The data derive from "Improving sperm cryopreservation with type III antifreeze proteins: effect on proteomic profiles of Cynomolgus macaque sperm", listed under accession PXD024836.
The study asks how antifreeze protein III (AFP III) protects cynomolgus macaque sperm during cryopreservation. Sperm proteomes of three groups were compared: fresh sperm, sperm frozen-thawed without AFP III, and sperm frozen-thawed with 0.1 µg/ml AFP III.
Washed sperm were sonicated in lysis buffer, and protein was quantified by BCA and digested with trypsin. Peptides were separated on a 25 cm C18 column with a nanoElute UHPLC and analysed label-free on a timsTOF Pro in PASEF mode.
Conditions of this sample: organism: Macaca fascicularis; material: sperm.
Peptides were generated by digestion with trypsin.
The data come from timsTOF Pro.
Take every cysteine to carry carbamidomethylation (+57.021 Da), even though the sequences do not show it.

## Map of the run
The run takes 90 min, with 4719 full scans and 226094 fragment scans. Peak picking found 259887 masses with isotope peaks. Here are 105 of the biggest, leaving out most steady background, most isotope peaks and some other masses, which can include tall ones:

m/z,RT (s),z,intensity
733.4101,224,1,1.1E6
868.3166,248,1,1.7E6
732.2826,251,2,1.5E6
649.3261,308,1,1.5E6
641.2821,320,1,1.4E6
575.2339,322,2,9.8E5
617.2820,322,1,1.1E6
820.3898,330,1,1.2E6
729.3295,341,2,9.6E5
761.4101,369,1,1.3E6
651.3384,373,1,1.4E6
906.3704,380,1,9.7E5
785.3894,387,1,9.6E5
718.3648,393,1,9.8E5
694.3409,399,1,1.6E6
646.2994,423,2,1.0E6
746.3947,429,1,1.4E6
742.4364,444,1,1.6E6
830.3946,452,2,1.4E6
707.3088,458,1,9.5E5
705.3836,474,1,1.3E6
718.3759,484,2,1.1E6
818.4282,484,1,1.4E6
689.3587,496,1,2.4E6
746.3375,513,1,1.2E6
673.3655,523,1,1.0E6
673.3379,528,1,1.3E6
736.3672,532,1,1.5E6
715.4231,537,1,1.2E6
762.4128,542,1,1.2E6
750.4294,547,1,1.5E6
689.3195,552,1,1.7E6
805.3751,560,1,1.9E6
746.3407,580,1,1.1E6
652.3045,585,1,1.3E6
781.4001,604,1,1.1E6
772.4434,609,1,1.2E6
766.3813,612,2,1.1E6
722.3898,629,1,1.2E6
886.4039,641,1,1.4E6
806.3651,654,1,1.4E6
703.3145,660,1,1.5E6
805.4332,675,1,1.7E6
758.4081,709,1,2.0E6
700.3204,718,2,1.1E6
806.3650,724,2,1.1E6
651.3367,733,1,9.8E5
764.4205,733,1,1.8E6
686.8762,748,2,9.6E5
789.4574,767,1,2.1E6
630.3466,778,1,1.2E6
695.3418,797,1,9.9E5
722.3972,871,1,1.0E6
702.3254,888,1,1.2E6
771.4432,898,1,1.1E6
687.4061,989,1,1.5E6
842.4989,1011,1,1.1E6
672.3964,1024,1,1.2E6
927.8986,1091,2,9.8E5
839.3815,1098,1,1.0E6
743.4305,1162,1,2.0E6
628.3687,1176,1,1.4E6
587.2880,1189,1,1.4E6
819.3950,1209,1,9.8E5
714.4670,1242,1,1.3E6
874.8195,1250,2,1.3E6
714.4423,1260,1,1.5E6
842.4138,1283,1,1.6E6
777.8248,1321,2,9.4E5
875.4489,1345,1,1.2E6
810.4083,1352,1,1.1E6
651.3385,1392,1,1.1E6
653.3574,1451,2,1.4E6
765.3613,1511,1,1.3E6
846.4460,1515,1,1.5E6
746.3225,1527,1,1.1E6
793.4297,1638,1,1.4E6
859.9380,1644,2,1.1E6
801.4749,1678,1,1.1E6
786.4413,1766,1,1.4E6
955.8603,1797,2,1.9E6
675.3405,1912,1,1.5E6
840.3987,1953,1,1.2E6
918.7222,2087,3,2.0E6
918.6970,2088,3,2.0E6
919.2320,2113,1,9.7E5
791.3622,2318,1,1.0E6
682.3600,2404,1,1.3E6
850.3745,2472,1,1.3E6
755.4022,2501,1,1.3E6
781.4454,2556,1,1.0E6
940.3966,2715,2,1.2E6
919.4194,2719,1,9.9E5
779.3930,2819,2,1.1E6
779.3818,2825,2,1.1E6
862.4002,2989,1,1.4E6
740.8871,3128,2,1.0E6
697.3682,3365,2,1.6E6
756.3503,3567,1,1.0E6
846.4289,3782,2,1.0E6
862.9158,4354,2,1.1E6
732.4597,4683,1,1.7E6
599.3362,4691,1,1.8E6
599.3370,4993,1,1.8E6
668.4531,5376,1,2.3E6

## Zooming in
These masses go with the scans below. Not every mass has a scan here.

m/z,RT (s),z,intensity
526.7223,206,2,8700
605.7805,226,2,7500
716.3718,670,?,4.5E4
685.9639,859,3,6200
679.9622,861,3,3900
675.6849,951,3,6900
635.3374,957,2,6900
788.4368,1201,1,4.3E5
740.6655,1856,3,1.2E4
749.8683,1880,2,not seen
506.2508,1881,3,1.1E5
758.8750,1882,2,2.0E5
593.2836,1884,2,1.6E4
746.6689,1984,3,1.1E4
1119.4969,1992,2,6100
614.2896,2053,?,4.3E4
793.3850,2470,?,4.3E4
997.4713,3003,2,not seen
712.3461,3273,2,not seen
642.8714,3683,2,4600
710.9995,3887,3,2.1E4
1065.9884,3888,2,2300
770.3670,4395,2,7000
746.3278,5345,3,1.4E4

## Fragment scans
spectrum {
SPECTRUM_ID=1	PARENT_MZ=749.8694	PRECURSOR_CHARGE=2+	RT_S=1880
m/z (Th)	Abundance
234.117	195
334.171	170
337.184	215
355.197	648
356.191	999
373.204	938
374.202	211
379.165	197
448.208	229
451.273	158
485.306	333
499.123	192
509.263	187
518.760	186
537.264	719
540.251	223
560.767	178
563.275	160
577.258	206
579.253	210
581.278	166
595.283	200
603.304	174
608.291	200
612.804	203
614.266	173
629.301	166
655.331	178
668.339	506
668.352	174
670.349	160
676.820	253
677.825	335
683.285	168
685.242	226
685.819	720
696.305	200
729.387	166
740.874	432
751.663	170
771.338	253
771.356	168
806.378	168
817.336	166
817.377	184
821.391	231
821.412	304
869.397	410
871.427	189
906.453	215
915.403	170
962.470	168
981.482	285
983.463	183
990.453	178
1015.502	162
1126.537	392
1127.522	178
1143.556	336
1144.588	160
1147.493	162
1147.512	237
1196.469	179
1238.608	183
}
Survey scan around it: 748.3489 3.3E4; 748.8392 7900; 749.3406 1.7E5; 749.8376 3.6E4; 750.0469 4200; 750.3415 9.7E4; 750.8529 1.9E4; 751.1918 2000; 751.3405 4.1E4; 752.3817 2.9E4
Shortlist: {"YPIYGVQWHPE[-18.0106]K": "low, 40%"}
Ion assignments:
ion	m/z
internal IYG	334.17
y3-H2O	337.18
y3	355.20
b3-H2O	356.19
b3	374.20
b4	537.26
y9^2	563.28
b10-NH3^2	612.80
y11^2	668.35
b11^2	676.82
p-H2O^2	740.87
y6	806.38
b7	821.41
y8	962.47
b8-NH3	990.45
b9-H2O	1126.54
b9-NH3	1127.52
y10	1238.61

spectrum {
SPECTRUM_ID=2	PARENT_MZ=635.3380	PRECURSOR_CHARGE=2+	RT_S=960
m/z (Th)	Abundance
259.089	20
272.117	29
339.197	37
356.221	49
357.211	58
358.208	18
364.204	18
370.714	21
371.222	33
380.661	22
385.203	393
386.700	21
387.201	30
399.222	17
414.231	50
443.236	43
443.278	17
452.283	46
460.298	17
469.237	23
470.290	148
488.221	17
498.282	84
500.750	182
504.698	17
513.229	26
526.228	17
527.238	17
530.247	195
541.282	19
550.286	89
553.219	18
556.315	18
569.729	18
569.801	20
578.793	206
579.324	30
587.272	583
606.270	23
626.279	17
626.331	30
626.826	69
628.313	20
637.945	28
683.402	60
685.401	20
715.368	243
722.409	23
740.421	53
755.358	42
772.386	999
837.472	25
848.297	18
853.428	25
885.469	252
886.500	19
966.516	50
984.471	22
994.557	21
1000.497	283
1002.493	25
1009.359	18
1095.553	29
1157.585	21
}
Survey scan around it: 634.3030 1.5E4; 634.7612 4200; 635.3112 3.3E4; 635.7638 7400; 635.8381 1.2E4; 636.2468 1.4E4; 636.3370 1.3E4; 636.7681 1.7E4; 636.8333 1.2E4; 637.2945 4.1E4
Shortlist: {"LGVDIGKGPEER": "very high, 99%"}
Ion assignments:
ion	m/z
internal EE	259.09
a4	357.21
b8^2	370.71
b4	385.20
y7^2	386.70
internal DIGK	414.23
y8^2	443.24
a5	470.29
b5	498.28
y9^2	500.75
y4-NH3	513.23
y4	530.25
y10-H2O^2	541.28
y10^2	550.29
y11^2	578.79
y5	587.27
p-H2O^2	626.33
p-NH3^2	626.83
b7	683.40
y6	715.37
b8-H2O	722.41
b8	740.42
y7-NH3	755.36
y7	772.39
b9	837.47
y8	885.47
b10	966.52
y9	1000.50
b11	1095.55

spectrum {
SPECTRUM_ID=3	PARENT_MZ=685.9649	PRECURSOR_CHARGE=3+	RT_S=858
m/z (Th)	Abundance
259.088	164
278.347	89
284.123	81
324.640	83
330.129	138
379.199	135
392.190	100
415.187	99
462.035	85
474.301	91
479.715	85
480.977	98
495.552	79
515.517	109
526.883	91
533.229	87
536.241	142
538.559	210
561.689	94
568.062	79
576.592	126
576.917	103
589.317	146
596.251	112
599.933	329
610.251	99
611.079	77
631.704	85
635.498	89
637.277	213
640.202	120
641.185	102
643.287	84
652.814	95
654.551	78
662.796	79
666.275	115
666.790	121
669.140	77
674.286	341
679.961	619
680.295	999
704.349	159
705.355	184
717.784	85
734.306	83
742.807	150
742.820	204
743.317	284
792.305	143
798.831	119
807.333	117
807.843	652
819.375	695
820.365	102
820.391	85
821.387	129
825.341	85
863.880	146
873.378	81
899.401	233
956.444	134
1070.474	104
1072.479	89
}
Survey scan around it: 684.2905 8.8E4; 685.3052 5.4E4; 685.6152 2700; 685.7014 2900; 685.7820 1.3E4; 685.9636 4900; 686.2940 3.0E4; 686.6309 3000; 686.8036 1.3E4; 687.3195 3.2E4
Shortlist: {"EEAIEHNYGGHDDDLSVR": "very high, 99%"}
Ion assignments:
ion	m/z
b2	259.09
b3	330.13
y4	474.30
y5	589.32
y16^3	599.93
b11-H2O^2	610.25
y12^2	674.29
p-H2O^3	679.96
p-NH3^3	680.30
y6	704.35
y13-NH3^2	734.31
y13^2	742.82
y13^2 isotope	743.32
y14-NH3^2	798.83
y14^2	807.33
y7	819.38
y15^2	863.88
y16^2	899.40
y8	956.44
y10	1070.47

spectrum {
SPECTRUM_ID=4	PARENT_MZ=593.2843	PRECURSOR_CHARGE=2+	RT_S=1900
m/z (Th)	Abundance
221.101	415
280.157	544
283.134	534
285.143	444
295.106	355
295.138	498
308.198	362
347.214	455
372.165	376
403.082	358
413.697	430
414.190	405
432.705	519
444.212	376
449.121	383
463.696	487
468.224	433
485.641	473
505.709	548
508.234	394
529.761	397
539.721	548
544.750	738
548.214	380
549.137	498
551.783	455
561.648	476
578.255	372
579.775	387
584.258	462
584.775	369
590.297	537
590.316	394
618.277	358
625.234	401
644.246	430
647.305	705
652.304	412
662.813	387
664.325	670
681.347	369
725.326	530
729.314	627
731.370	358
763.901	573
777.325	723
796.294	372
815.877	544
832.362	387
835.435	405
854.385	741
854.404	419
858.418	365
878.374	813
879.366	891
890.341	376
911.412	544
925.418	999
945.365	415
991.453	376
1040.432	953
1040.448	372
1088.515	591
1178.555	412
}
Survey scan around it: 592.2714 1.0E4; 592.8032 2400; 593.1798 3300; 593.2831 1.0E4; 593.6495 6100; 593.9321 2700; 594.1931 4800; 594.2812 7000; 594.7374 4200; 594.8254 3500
Shortlist: {"PPLCAWEANK": "very high, 99%"}
Ion assignments:
ion	m/z
b3	308.20
y4-NH3	444.21
b4	468.22
y9^2	544.75
p-NH3^2	584.78
y5	647.31
b6	725.33
b7	854.39
y7	878.37
b8	925.42
y8	991.45
y9	1088.52

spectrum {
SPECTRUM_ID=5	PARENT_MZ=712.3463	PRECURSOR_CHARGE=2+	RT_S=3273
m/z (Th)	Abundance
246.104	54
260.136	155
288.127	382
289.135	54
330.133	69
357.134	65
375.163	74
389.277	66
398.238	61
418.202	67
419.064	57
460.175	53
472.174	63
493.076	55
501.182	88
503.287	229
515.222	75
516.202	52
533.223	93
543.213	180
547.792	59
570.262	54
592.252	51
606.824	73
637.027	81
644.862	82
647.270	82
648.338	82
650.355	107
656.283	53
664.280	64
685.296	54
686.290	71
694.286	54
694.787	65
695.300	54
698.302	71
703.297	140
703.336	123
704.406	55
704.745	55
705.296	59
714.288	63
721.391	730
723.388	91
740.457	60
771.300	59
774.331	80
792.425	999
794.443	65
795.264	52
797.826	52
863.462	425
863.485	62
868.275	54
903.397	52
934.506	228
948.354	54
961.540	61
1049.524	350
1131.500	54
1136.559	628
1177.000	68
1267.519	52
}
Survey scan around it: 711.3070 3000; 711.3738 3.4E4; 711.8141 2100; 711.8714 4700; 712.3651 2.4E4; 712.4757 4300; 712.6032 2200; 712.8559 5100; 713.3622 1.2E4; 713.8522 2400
Shortlist: {"TWSDAAAAFAGLSR": "very high, 99%"}
Ion assignments:
ion	m/z
a2	260.14
b2	288.13
b3	375.16
internal WSDA	460.18
b4-H2O	472.17
y5	503.29
b5-H2O	543.21
y6	650.36
b7	703.30
p-H2O^2	703.34
y7	721.39
b8	774.33
y8	792.43
y9	863.46
b9-H2O	903.40
y10	934.51
y11	1049.52
y12	1136.56

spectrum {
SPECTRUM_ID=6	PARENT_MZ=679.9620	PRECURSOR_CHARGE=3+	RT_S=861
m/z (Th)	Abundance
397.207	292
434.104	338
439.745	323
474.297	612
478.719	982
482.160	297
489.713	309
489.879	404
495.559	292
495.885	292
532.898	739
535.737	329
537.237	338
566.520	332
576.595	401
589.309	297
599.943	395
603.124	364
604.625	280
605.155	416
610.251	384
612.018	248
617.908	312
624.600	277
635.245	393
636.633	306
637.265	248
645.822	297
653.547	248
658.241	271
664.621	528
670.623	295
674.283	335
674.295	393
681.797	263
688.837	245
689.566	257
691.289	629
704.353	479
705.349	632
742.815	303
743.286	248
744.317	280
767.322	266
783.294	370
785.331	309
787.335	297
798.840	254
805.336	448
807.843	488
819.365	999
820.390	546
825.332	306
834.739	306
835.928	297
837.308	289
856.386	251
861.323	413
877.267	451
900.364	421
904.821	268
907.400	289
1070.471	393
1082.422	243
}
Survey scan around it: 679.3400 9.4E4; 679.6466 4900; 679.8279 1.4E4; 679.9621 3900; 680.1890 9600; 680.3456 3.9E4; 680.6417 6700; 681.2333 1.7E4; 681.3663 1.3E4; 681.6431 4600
Shortlist: {"[-18.0106]-EEAIEHNYGGHDDDLSVR": "very low, 30%"}
Ion assignments:
ion	m/z
y4	474.30
y8^2	478.72
y10^2	535.74
b11^2	610.25
p-NH3^3	674.28
y12^2	674.30
b6	691.29
y6	704.35
y13^2	742.82
b7-H2O	787.34
b7	805.34
y7	819.37
y10	1070.47

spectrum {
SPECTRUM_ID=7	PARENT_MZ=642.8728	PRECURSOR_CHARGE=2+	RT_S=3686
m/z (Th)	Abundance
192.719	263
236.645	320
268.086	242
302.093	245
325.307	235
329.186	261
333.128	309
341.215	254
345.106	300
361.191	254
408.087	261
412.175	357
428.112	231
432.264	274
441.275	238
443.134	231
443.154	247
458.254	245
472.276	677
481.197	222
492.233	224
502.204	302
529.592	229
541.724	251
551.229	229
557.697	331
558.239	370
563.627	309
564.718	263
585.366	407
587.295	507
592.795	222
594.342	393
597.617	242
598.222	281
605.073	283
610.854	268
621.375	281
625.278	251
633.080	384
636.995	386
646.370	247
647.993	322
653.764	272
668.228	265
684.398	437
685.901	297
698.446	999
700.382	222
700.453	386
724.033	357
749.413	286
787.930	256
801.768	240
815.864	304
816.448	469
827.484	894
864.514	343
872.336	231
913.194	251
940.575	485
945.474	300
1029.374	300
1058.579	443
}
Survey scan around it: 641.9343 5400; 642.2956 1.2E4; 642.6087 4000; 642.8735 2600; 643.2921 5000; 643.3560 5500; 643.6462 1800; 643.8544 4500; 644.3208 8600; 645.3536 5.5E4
Shortlist: {"SSGILEILTPVR": "high, 90%"}
Ion assignments:
ion	m/z
y6-NH3^2	341.22
b5	458.25
y4	472.28
y5	585.37
b6	587.30
y6	698.45
b7	700.38
y7	827.48
y8	940.58

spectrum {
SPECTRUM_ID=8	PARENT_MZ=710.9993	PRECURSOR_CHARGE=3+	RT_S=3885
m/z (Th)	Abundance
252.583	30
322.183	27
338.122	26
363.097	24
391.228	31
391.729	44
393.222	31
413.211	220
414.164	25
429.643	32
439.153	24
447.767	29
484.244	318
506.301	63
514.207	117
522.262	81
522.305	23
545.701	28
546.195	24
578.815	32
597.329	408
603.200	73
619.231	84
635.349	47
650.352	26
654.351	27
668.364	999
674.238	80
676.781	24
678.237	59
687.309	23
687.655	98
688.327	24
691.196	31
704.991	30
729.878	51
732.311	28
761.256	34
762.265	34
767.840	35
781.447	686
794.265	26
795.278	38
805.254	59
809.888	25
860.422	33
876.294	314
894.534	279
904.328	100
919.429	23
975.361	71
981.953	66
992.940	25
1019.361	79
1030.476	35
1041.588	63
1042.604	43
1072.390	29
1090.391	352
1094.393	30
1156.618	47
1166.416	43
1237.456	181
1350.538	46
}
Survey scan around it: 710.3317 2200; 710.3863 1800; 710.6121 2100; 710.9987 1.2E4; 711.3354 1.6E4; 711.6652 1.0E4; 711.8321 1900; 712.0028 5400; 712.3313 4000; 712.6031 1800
Shortlist: {"APEDTCSDVDFLIALAHEK": "very high, 99%"}
Ion assignments:
ion	m/z
internal LAH	322.18
y7^2	391.23
internal ALAH	393.22
y3	413.21
y8^2	447.77
y4	484.24
b5	514.21
y10^2	578.82
y5	597.33
internal PEDTC	603.20
y6-H2O	650.35
y6	668.36
b6	674.24
p-H2O^3	704.99
y7	781.45
b8	876.29
y8	894.53
b9	975.36
y17^2	981.95
b18^2	992.94
y18^2	1030.48
y9	1041.59
b10	1090.39
y10	1156.62
b11	1237.46
b12	1350.54

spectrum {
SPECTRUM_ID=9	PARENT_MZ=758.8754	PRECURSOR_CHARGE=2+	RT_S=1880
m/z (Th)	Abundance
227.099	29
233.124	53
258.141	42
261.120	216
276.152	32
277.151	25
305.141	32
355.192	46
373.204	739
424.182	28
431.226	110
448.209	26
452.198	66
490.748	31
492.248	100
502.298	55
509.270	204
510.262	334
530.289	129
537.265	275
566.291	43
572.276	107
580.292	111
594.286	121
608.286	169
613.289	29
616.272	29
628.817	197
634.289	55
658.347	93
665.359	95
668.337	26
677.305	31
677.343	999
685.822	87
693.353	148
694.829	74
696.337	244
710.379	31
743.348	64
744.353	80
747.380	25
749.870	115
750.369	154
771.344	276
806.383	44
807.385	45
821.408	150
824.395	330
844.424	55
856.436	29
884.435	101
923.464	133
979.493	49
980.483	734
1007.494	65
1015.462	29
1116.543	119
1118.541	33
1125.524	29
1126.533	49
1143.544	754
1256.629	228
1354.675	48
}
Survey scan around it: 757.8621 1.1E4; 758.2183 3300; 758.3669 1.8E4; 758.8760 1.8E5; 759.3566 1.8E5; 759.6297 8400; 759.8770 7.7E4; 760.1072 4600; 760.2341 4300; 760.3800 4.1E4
Shortlist: {"YPIYGVQWHPEK": "very high, 99%"}
Ion assignments:
ion	m/z
internal PE	227.10
a2	233.12
y2-H2O	258.14
b2	261.12
y2	276.15
internal IY	277.15
y3-H2O	355.19
y3	373.20
internal PIYG	431.23
internal QWH	452.20
y8^2	490.75
y4-H2O	492.25
a4	509.27
y4	510.26
internal PIYGV	530.29
b4	537.27
a5	566.29
y9^2	572.28
b5	594.29
y10^2	628.82
internal PIYGVQ	658.35
a6	665.36
y11-H2O^2	668.34
b11-NH3^2	677.31
y11^2	677.34
b11^2	685.82
b6	693.35
y5	696.34
p-H2O^2	749.87
p-H2O^2 isotope	750.37
y6-H2O	806.38
y6-H2O isotope	807.39
b7	821.41
y6	824.40
y7	923.46
a8	979.49
y8	980.48
b8	1007.49
y9-H2O	1125.52
b9-H2O	1126.53
y9	1143.54
y10	1256.63

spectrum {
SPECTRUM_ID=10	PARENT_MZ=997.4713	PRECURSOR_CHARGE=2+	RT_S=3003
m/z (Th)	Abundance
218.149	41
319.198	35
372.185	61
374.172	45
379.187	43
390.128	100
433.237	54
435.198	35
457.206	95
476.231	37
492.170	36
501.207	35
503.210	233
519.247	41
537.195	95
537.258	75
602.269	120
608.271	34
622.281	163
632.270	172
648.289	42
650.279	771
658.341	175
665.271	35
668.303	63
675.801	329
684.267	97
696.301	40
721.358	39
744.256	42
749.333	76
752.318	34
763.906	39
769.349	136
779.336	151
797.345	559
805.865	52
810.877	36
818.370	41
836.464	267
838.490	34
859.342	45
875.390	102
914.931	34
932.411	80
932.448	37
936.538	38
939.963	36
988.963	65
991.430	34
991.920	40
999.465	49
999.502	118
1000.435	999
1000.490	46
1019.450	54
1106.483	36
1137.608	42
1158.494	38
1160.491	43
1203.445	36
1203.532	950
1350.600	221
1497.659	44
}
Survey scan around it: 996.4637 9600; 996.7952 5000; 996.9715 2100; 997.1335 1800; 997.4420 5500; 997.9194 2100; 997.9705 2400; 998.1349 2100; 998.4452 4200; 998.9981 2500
Shortlist: unassigned

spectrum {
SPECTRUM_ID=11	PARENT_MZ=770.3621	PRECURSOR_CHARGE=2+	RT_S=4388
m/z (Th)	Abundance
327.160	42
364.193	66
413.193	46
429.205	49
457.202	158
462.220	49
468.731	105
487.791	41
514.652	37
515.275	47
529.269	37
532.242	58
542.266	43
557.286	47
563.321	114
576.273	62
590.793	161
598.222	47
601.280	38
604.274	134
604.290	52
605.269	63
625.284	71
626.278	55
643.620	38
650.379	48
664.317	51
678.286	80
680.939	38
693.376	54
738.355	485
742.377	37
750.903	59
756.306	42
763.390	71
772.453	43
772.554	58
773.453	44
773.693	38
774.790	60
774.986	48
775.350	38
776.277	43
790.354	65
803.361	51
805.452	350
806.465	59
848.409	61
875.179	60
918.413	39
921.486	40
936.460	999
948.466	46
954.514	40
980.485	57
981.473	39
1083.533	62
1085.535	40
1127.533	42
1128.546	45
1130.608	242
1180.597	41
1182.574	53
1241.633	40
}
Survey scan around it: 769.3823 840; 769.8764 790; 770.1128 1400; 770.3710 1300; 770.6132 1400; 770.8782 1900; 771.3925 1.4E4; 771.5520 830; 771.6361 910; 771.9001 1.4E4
Shortlist: {"[-17.0265]-QTFPFPTIYEGEK": "very high, 99%"}
Ion assignments:
ion	m/z
b4	457.20
y4	462.22
y8^2	468.73
y9^2	542.27
a5	576.27
y10^2	590.79
b5	604.27
internal PTIYE	604.29
y5	625.28
y11^2	664.32
y6	738.36
y8	936.46
y9	1083.53
y10	1180.60

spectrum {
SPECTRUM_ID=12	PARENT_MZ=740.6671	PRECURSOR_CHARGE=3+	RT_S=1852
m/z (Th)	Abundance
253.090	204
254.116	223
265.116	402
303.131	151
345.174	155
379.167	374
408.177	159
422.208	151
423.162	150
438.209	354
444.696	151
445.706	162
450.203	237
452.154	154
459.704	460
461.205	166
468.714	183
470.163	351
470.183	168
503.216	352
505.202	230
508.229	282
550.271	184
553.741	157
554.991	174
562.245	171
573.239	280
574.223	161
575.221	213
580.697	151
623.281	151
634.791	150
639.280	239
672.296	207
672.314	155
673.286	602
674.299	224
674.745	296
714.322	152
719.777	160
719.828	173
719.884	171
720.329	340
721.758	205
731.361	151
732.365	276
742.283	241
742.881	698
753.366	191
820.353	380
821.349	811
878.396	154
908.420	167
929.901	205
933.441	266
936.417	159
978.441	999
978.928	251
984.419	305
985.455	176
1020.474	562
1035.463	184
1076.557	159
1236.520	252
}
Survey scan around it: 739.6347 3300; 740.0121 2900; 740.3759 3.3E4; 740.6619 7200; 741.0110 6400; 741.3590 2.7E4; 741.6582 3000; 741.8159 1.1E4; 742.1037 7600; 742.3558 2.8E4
Shortlist: {"YTPSGHAGAAASESLFVSN[-17.0265]HAY": "very low, 35%"}
Ion assignments:
ion	m/z
b2	265.12
internal PSGH	379.17
internal PSGHA	450.20
y4-NH3	470.16
y5	574.22
y6	673.29
b7	714.32
y7	820.35
y19^2	929.90
y8	933.44
y20^2	978.44
y9	1020.47

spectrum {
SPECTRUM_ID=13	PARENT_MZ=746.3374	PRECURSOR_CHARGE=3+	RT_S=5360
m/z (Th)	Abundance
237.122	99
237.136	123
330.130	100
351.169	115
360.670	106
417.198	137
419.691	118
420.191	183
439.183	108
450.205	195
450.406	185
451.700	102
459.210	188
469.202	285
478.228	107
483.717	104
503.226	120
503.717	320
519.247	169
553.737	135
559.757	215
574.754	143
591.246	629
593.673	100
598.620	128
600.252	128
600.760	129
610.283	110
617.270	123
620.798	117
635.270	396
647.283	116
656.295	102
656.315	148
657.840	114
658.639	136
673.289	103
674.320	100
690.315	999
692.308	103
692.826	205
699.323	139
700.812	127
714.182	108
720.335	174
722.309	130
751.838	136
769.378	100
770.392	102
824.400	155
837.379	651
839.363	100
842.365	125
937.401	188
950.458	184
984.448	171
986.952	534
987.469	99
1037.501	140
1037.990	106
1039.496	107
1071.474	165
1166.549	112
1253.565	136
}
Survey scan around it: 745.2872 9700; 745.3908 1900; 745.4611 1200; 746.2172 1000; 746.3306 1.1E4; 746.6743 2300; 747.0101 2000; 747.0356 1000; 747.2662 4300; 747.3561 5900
Shortlist: {"YTPSGHAGAAASESLFVSNHAY": "high, 90%"}
Ion assignments:
ion	m/z
a2	237.12
internal PSGHA	450.21
b11-H2O^2	483.72
y9^2	519.25
y10-H2O^2	574.75
y5	591.25
b13^2	600.76
b14-H2O^2	635.27
y6-NH3	673.29
y6	690.32
b15^2	700.81
y7	837.38
b9	842.37
y8	950.46
b11	984.45
y20^2	986.95
y9	1037.50
b12	1071.47
y10	1166.55
y11	1253.57

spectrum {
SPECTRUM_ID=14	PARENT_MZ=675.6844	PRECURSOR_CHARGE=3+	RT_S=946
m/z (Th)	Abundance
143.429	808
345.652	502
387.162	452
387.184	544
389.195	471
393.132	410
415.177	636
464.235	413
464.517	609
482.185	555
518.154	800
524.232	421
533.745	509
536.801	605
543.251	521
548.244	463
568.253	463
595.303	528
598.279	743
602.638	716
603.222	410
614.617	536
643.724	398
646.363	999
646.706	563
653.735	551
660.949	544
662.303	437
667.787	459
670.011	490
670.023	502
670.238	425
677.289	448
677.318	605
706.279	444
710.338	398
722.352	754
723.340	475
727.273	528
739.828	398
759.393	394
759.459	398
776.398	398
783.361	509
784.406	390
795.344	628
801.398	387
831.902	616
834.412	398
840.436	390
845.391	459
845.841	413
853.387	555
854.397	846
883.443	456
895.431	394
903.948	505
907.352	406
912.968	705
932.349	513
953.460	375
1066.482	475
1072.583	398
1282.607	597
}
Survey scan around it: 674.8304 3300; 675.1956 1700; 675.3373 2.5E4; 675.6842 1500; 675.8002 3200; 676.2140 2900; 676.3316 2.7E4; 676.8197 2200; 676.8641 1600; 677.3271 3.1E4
Shortlist: {"TVQQHQMVNQALKEEIK selected as M+1": "low, 45%", "TVQQ[+0.9840]HQMVNQALKEEIK": "very low, 15%", "TVQ[+0.9840]QHQMVNQALKEEIK": "very low, 15%", "TVQQHQ[+0.9840]MVNQALKEEIK": "very low, 10%"}
Ion assignments (best match):
ion	m/z
b9^2	533.75
y9^2	536.80
y5	646.36
b6	722.35
y6	759.46
y13^2	784.41
b7	853.39
b7 isotope	854.40
y15-NH3^2	903.95
b9	1066.48
y9	1072.58

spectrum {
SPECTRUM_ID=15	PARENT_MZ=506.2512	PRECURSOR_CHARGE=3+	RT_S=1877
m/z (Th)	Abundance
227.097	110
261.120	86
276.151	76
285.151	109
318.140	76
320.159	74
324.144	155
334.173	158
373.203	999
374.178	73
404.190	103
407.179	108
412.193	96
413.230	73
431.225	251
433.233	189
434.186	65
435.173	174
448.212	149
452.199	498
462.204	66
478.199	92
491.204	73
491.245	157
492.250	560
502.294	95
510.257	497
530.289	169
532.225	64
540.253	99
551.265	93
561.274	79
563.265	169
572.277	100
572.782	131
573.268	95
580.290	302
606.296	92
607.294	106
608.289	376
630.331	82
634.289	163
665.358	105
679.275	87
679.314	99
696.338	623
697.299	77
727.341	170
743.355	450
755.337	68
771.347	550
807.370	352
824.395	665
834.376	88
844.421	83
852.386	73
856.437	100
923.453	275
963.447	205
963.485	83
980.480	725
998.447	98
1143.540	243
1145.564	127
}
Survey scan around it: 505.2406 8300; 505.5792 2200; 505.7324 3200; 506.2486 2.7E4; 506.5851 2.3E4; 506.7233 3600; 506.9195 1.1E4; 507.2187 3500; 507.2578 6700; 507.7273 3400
The same neutral mass as scan 9, in a different charge state and at about the same time. The peaks in common include that scan's y3, y4, y5, y6, y7, y8, y9 and y9^2.
Shortlist: {"YPIYGVQWHPEK": "very high, 99%"}
Ion assignments:
ion	m/z
internal PE	227.10
b2	261.12
y2	276.15
internal GVQ	285.15
internal YGV	320.16
internal IYG	334.17
y3	373.20
y6-NH3^2	404.19
internal PIYG	431.23
internal YGVQ	448.21
internal QWH	452.20
y4-H2O	492.25
y4	510.26
internal PIYGV	530.29
internal VQWH	551.27
y9-H2O^2	563.27
y9^2	572.28
b9^2	572.78
y5-NH3	679.31
y5	696.34
y6-NH3	807.37
y6	824.40
y7	923.45
y8-NH3	963.45
y8	980.48
y9	1143.54

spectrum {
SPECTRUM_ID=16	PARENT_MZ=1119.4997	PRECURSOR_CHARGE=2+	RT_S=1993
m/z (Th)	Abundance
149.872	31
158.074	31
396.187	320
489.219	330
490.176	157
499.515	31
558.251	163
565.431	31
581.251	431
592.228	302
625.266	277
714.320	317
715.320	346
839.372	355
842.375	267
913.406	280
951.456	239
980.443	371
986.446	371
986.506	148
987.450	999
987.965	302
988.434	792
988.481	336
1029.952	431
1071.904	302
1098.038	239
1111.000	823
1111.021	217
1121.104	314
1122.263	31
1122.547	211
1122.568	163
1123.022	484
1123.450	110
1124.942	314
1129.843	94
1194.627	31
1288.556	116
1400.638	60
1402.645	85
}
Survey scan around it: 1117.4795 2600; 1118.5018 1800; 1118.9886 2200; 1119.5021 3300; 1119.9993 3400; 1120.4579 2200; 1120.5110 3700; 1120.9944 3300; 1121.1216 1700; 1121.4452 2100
Relative to scan 13, this peptide measures about 0.99 Da heavier. Shared peaks include scan 13's b9. Moved by the same mass, divided by the ion's charge: that scan's y5 to 592.23, y8 to 951.46, y20^2 to 987.45.
Shortlist: {"YTPSGHAGAAASESLFVSN[+0.9840]HAY": "moderate, 70%"}
Ion assignments:
ion	m/z
y5	592.23
b6-H2O	625.27
b7	714.32
b9	842.38
b10	913.41
y8	951.46
y20^2	987.45
p-NH3^2	1111.00
b15	1400.64

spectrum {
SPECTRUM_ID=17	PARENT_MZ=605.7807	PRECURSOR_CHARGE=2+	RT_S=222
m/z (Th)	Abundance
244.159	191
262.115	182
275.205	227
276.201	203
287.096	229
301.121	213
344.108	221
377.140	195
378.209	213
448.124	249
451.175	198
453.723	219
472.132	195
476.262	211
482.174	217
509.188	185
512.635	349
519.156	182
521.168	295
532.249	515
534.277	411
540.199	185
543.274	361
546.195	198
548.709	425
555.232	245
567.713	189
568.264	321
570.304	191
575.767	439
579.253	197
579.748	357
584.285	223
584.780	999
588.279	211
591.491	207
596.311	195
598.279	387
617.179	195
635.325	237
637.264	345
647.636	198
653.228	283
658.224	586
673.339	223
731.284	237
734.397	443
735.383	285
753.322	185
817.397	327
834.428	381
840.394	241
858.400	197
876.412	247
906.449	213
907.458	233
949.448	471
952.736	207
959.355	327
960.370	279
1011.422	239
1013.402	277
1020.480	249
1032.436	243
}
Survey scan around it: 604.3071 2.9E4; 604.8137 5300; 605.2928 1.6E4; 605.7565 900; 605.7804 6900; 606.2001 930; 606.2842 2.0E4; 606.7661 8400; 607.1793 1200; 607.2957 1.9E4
Shortlist: {"FNDGSDEK[+43.0058]KK": "very low, 35%"}
Ion assignments:
ion	m/z
b2	262.12
y2	275.21
b3	377.14
y9^2	532.25
y5-NH3	673.34
y7-NH3	817.40
y7	834.43
y8	949.45

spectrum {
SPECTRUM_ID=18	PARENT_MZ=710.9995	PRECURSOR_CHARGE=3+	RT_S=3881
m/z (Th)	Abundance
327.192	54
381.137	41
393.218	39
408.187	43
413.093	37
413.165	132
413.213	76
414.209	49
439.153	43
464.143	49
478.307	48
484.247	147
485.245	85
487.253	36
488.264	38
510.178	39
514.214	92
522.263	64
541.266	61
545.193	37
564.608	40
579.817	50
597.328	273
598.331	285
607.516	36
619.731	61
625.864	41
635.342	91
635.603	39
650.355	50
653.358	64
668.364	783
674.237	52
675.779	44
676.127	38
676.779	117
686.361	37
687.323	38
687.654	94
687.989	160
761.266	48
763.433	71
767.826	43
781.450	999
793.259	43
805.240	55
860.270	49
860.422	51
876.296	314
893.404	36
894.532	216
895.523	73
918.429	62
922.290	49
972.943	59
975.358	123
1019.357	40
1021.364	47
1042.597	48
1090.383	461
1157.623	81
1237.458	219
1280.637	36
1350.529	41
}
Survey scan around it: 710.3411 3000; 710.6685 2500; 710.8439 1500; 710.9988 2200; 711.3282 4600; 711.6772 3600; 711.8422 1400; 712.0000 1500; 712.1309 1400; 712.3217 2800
Same precursor as scan 8 and at about the same time. Recurring here: that scan's b11, b12, y3, y4, y5, y6, y7 and y8.
Shortlist: {"APEDTCSDVDFLIALAHEK": "high, 95%"}
Ion assignments:
ion	m/z
internal ALAH	393.22
b4	413.17
y3	413.21
internal DTCS	464.14
y4	484.25
b5	514.21
y5	597.33
y6-H2O	650.36
y6	668.36
b6	674.24
y18^3	687.32
b7	761.27
y7-H2O	763.43
y7	781.45
b8	876.30
y8	894.53
y17-H2O^2	972.94
b9	975.36
b10	1090.38
b11	1237.46
b12	1350.53

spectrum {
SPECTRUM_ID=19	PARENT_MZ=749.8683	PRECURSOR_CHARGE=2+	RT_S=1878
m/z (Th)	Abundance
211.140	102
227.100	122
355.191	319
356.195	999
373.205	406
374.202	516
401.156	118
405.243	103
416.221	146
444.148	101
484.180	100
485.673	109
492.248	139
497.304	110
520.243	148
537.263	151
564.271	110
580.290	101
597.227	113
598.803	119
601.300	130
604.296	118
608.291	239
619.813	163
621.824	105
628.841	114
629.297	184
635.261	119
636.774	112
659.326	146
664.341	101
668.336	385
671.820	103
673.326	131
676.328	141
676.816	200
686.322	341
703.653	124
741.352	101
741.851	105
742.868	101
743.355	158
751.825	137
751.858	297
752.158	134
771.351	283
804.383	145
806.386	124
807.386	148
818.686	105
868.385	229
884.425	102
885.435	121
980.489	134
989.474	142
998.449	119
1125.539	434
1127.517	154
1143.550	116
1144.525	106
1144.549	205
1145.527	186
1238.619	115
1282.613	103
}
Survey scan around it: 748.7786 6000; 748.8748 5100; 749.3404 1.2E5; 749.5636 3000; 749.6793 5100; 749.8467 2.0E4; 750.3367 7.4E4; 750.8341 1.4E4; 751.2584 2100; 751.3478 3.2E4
Relative to scan 15, the neutral mass is about 18.01 Da lighter. Shifted by that mass: scan 15's y3 to 355.19, y4 to 492.25, y6 to 806.39, y9 to 1125.54.
Shortlist: {"YPIYGVQWHPE[-18.0106]K": "high, 85%"}
Ion assignments:
ion	m/z
y3	355.19
b3-H2O	356.20
b3	374.20
y4	492.25
b4	537.26
b9-NH3^2	564.27
y10^2	619.81
y11-H2O^2	659.33
y11^2	668.34
b11^2	676.82
p-NH3^2	741.35
p-NH3^2 isotope	741.85
b7-NH3	804.38
y6	806.39
b8-H2O	989.47
y9	1125.54
b9-NH3	1127.52
b9	1144.55
y10	1238.62

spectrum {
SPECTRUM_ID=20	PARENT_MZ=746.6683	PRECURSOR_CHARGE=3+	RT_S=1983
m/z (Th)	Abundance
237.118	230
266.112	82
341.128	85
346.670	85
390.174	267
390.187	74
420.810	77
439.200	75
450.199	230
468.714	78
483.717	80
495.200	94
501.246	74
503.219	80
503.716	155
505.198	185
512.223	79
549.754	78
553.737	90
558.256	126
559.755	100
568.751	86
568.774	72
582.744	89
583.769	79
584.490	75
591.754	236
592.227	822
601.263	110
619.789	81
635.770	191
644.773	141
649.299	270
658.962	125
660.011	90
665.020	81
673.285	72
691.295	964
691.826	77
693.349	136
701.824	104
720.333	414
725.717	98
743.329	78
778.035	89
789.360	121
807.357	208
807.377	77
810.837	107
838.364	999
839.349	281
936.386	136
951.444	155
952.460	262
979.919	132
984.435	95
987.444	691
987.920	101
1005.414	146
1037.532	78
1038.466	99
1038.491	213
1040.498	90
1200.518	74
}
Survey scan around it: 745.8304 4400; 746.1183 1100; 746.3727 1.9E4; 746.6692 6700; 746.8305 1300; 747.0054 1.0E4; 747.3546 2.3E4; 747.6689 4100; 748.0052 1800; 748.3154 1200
Against scan 13, this peptide measures about 0.99 Da heavier. The peaks in common include that scan's b11. Shifted by that mass: that scan's y5 to 592.23, y6 to 691.30, y7 to 838.36, y8 to 951.44, y9 to 1038.49.
Shortlist: {"YTPSGHAGAAASESLFVSN[+0.9840]HAY": "high, 90%"}
Ion assignments:
ion	m/z
a2	237.12
y3	390.17
b11-H2O^2	483.72
y4	505.20
b13-H2O^2	591.75
y5	592.23
y6-H2O	673.29
y6	691.30
y16-H2O^2	789.36
y7	838.36
y8	951.44
b11	984.44
y20^2	987.44
y9	1038.49
b13	1200.52

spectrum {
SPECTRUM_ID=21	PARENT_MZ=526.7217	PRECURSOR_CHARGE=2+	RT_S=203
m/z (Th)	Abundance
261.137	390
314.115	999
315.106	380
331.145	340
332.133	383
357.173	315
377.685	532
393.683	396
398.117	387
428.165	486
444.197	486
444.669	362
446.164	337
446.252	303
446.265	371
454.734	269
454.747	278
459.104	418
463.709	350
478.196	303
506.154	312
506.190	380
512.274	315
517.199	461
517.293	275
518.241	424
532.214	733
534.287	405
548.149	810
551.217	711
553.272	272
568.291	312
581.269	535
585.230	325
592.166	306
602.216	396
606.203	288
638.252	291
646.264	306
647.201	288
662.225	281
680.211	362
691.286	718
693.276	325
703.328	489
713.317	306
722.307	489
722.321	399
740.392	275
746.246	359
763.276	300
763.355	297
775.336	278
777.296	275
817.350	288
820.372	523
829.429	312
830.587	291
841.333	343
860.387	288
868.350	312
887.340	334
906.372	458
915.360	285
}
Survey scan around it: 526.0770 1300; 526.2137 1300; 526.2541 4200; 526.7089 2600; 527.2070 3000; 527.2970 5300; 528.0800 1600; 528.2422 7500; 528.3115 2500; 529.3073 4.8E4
Shortlist: {"N[-17.0265]PHCDLGEK": "very low, 25%"}
Ion assignments:
ion	m/z
b3-NH3	315.11
b3	332.13
b8-H2O^2	444.67
y4	446.27
b7	777.30

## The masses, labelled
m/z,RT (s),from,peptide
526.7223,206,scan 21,N[-17.0265]PHCDLGEK (only a guess)
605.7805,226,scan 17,FNDGSDEK[+43.0058]KK (only a guess)
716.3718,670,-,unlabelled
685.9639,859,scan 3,EEAIEHNYGGHDDDLSVR
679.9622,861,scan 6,[-18.0106]-EEAIEHNYGGHDDDLSVR (only a guess)
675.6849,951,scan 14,TVQQHQMVNQALKEEIK selected as M+1 (modification uncertain)
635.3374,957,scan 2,LGVDIGKGPEER
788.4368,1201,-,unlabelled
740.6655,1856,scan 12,YTPSGHAGAAASESLFVSN[-17.0265]HAY (only a guess)
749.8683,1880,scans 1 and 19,YPIYGVQWHPE[-18.0106]K
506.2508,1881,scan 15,YPIYGVQWHPEK
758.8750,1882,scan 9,YPIYGVQWHPEK
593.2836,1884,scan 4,PPLCAWEANK
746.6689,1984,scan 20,YTPSGHAGAAASESLFVSN[+0.9840]HAY
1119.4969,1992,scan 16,YTPSGHAGAAASESLFVSN[+0.9840]HAY (uncertain)
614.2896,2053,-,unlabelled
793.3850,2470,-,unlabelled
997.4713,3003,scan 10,unlabelled
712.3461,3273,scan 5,TWSDAAAAFAGLSR
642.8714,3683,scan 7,SSGILEILTPVR
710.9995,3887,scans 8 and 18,APEDTCSDVDFLIALAHEK
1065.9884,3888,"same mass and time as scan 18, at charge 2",APEDTCSDVDFLIALAHEK
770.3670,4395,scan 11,[-17.0265]-QTFPFPTIYEGEK
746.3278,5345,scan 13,YTPSGHAGAAASESLFVSNHAY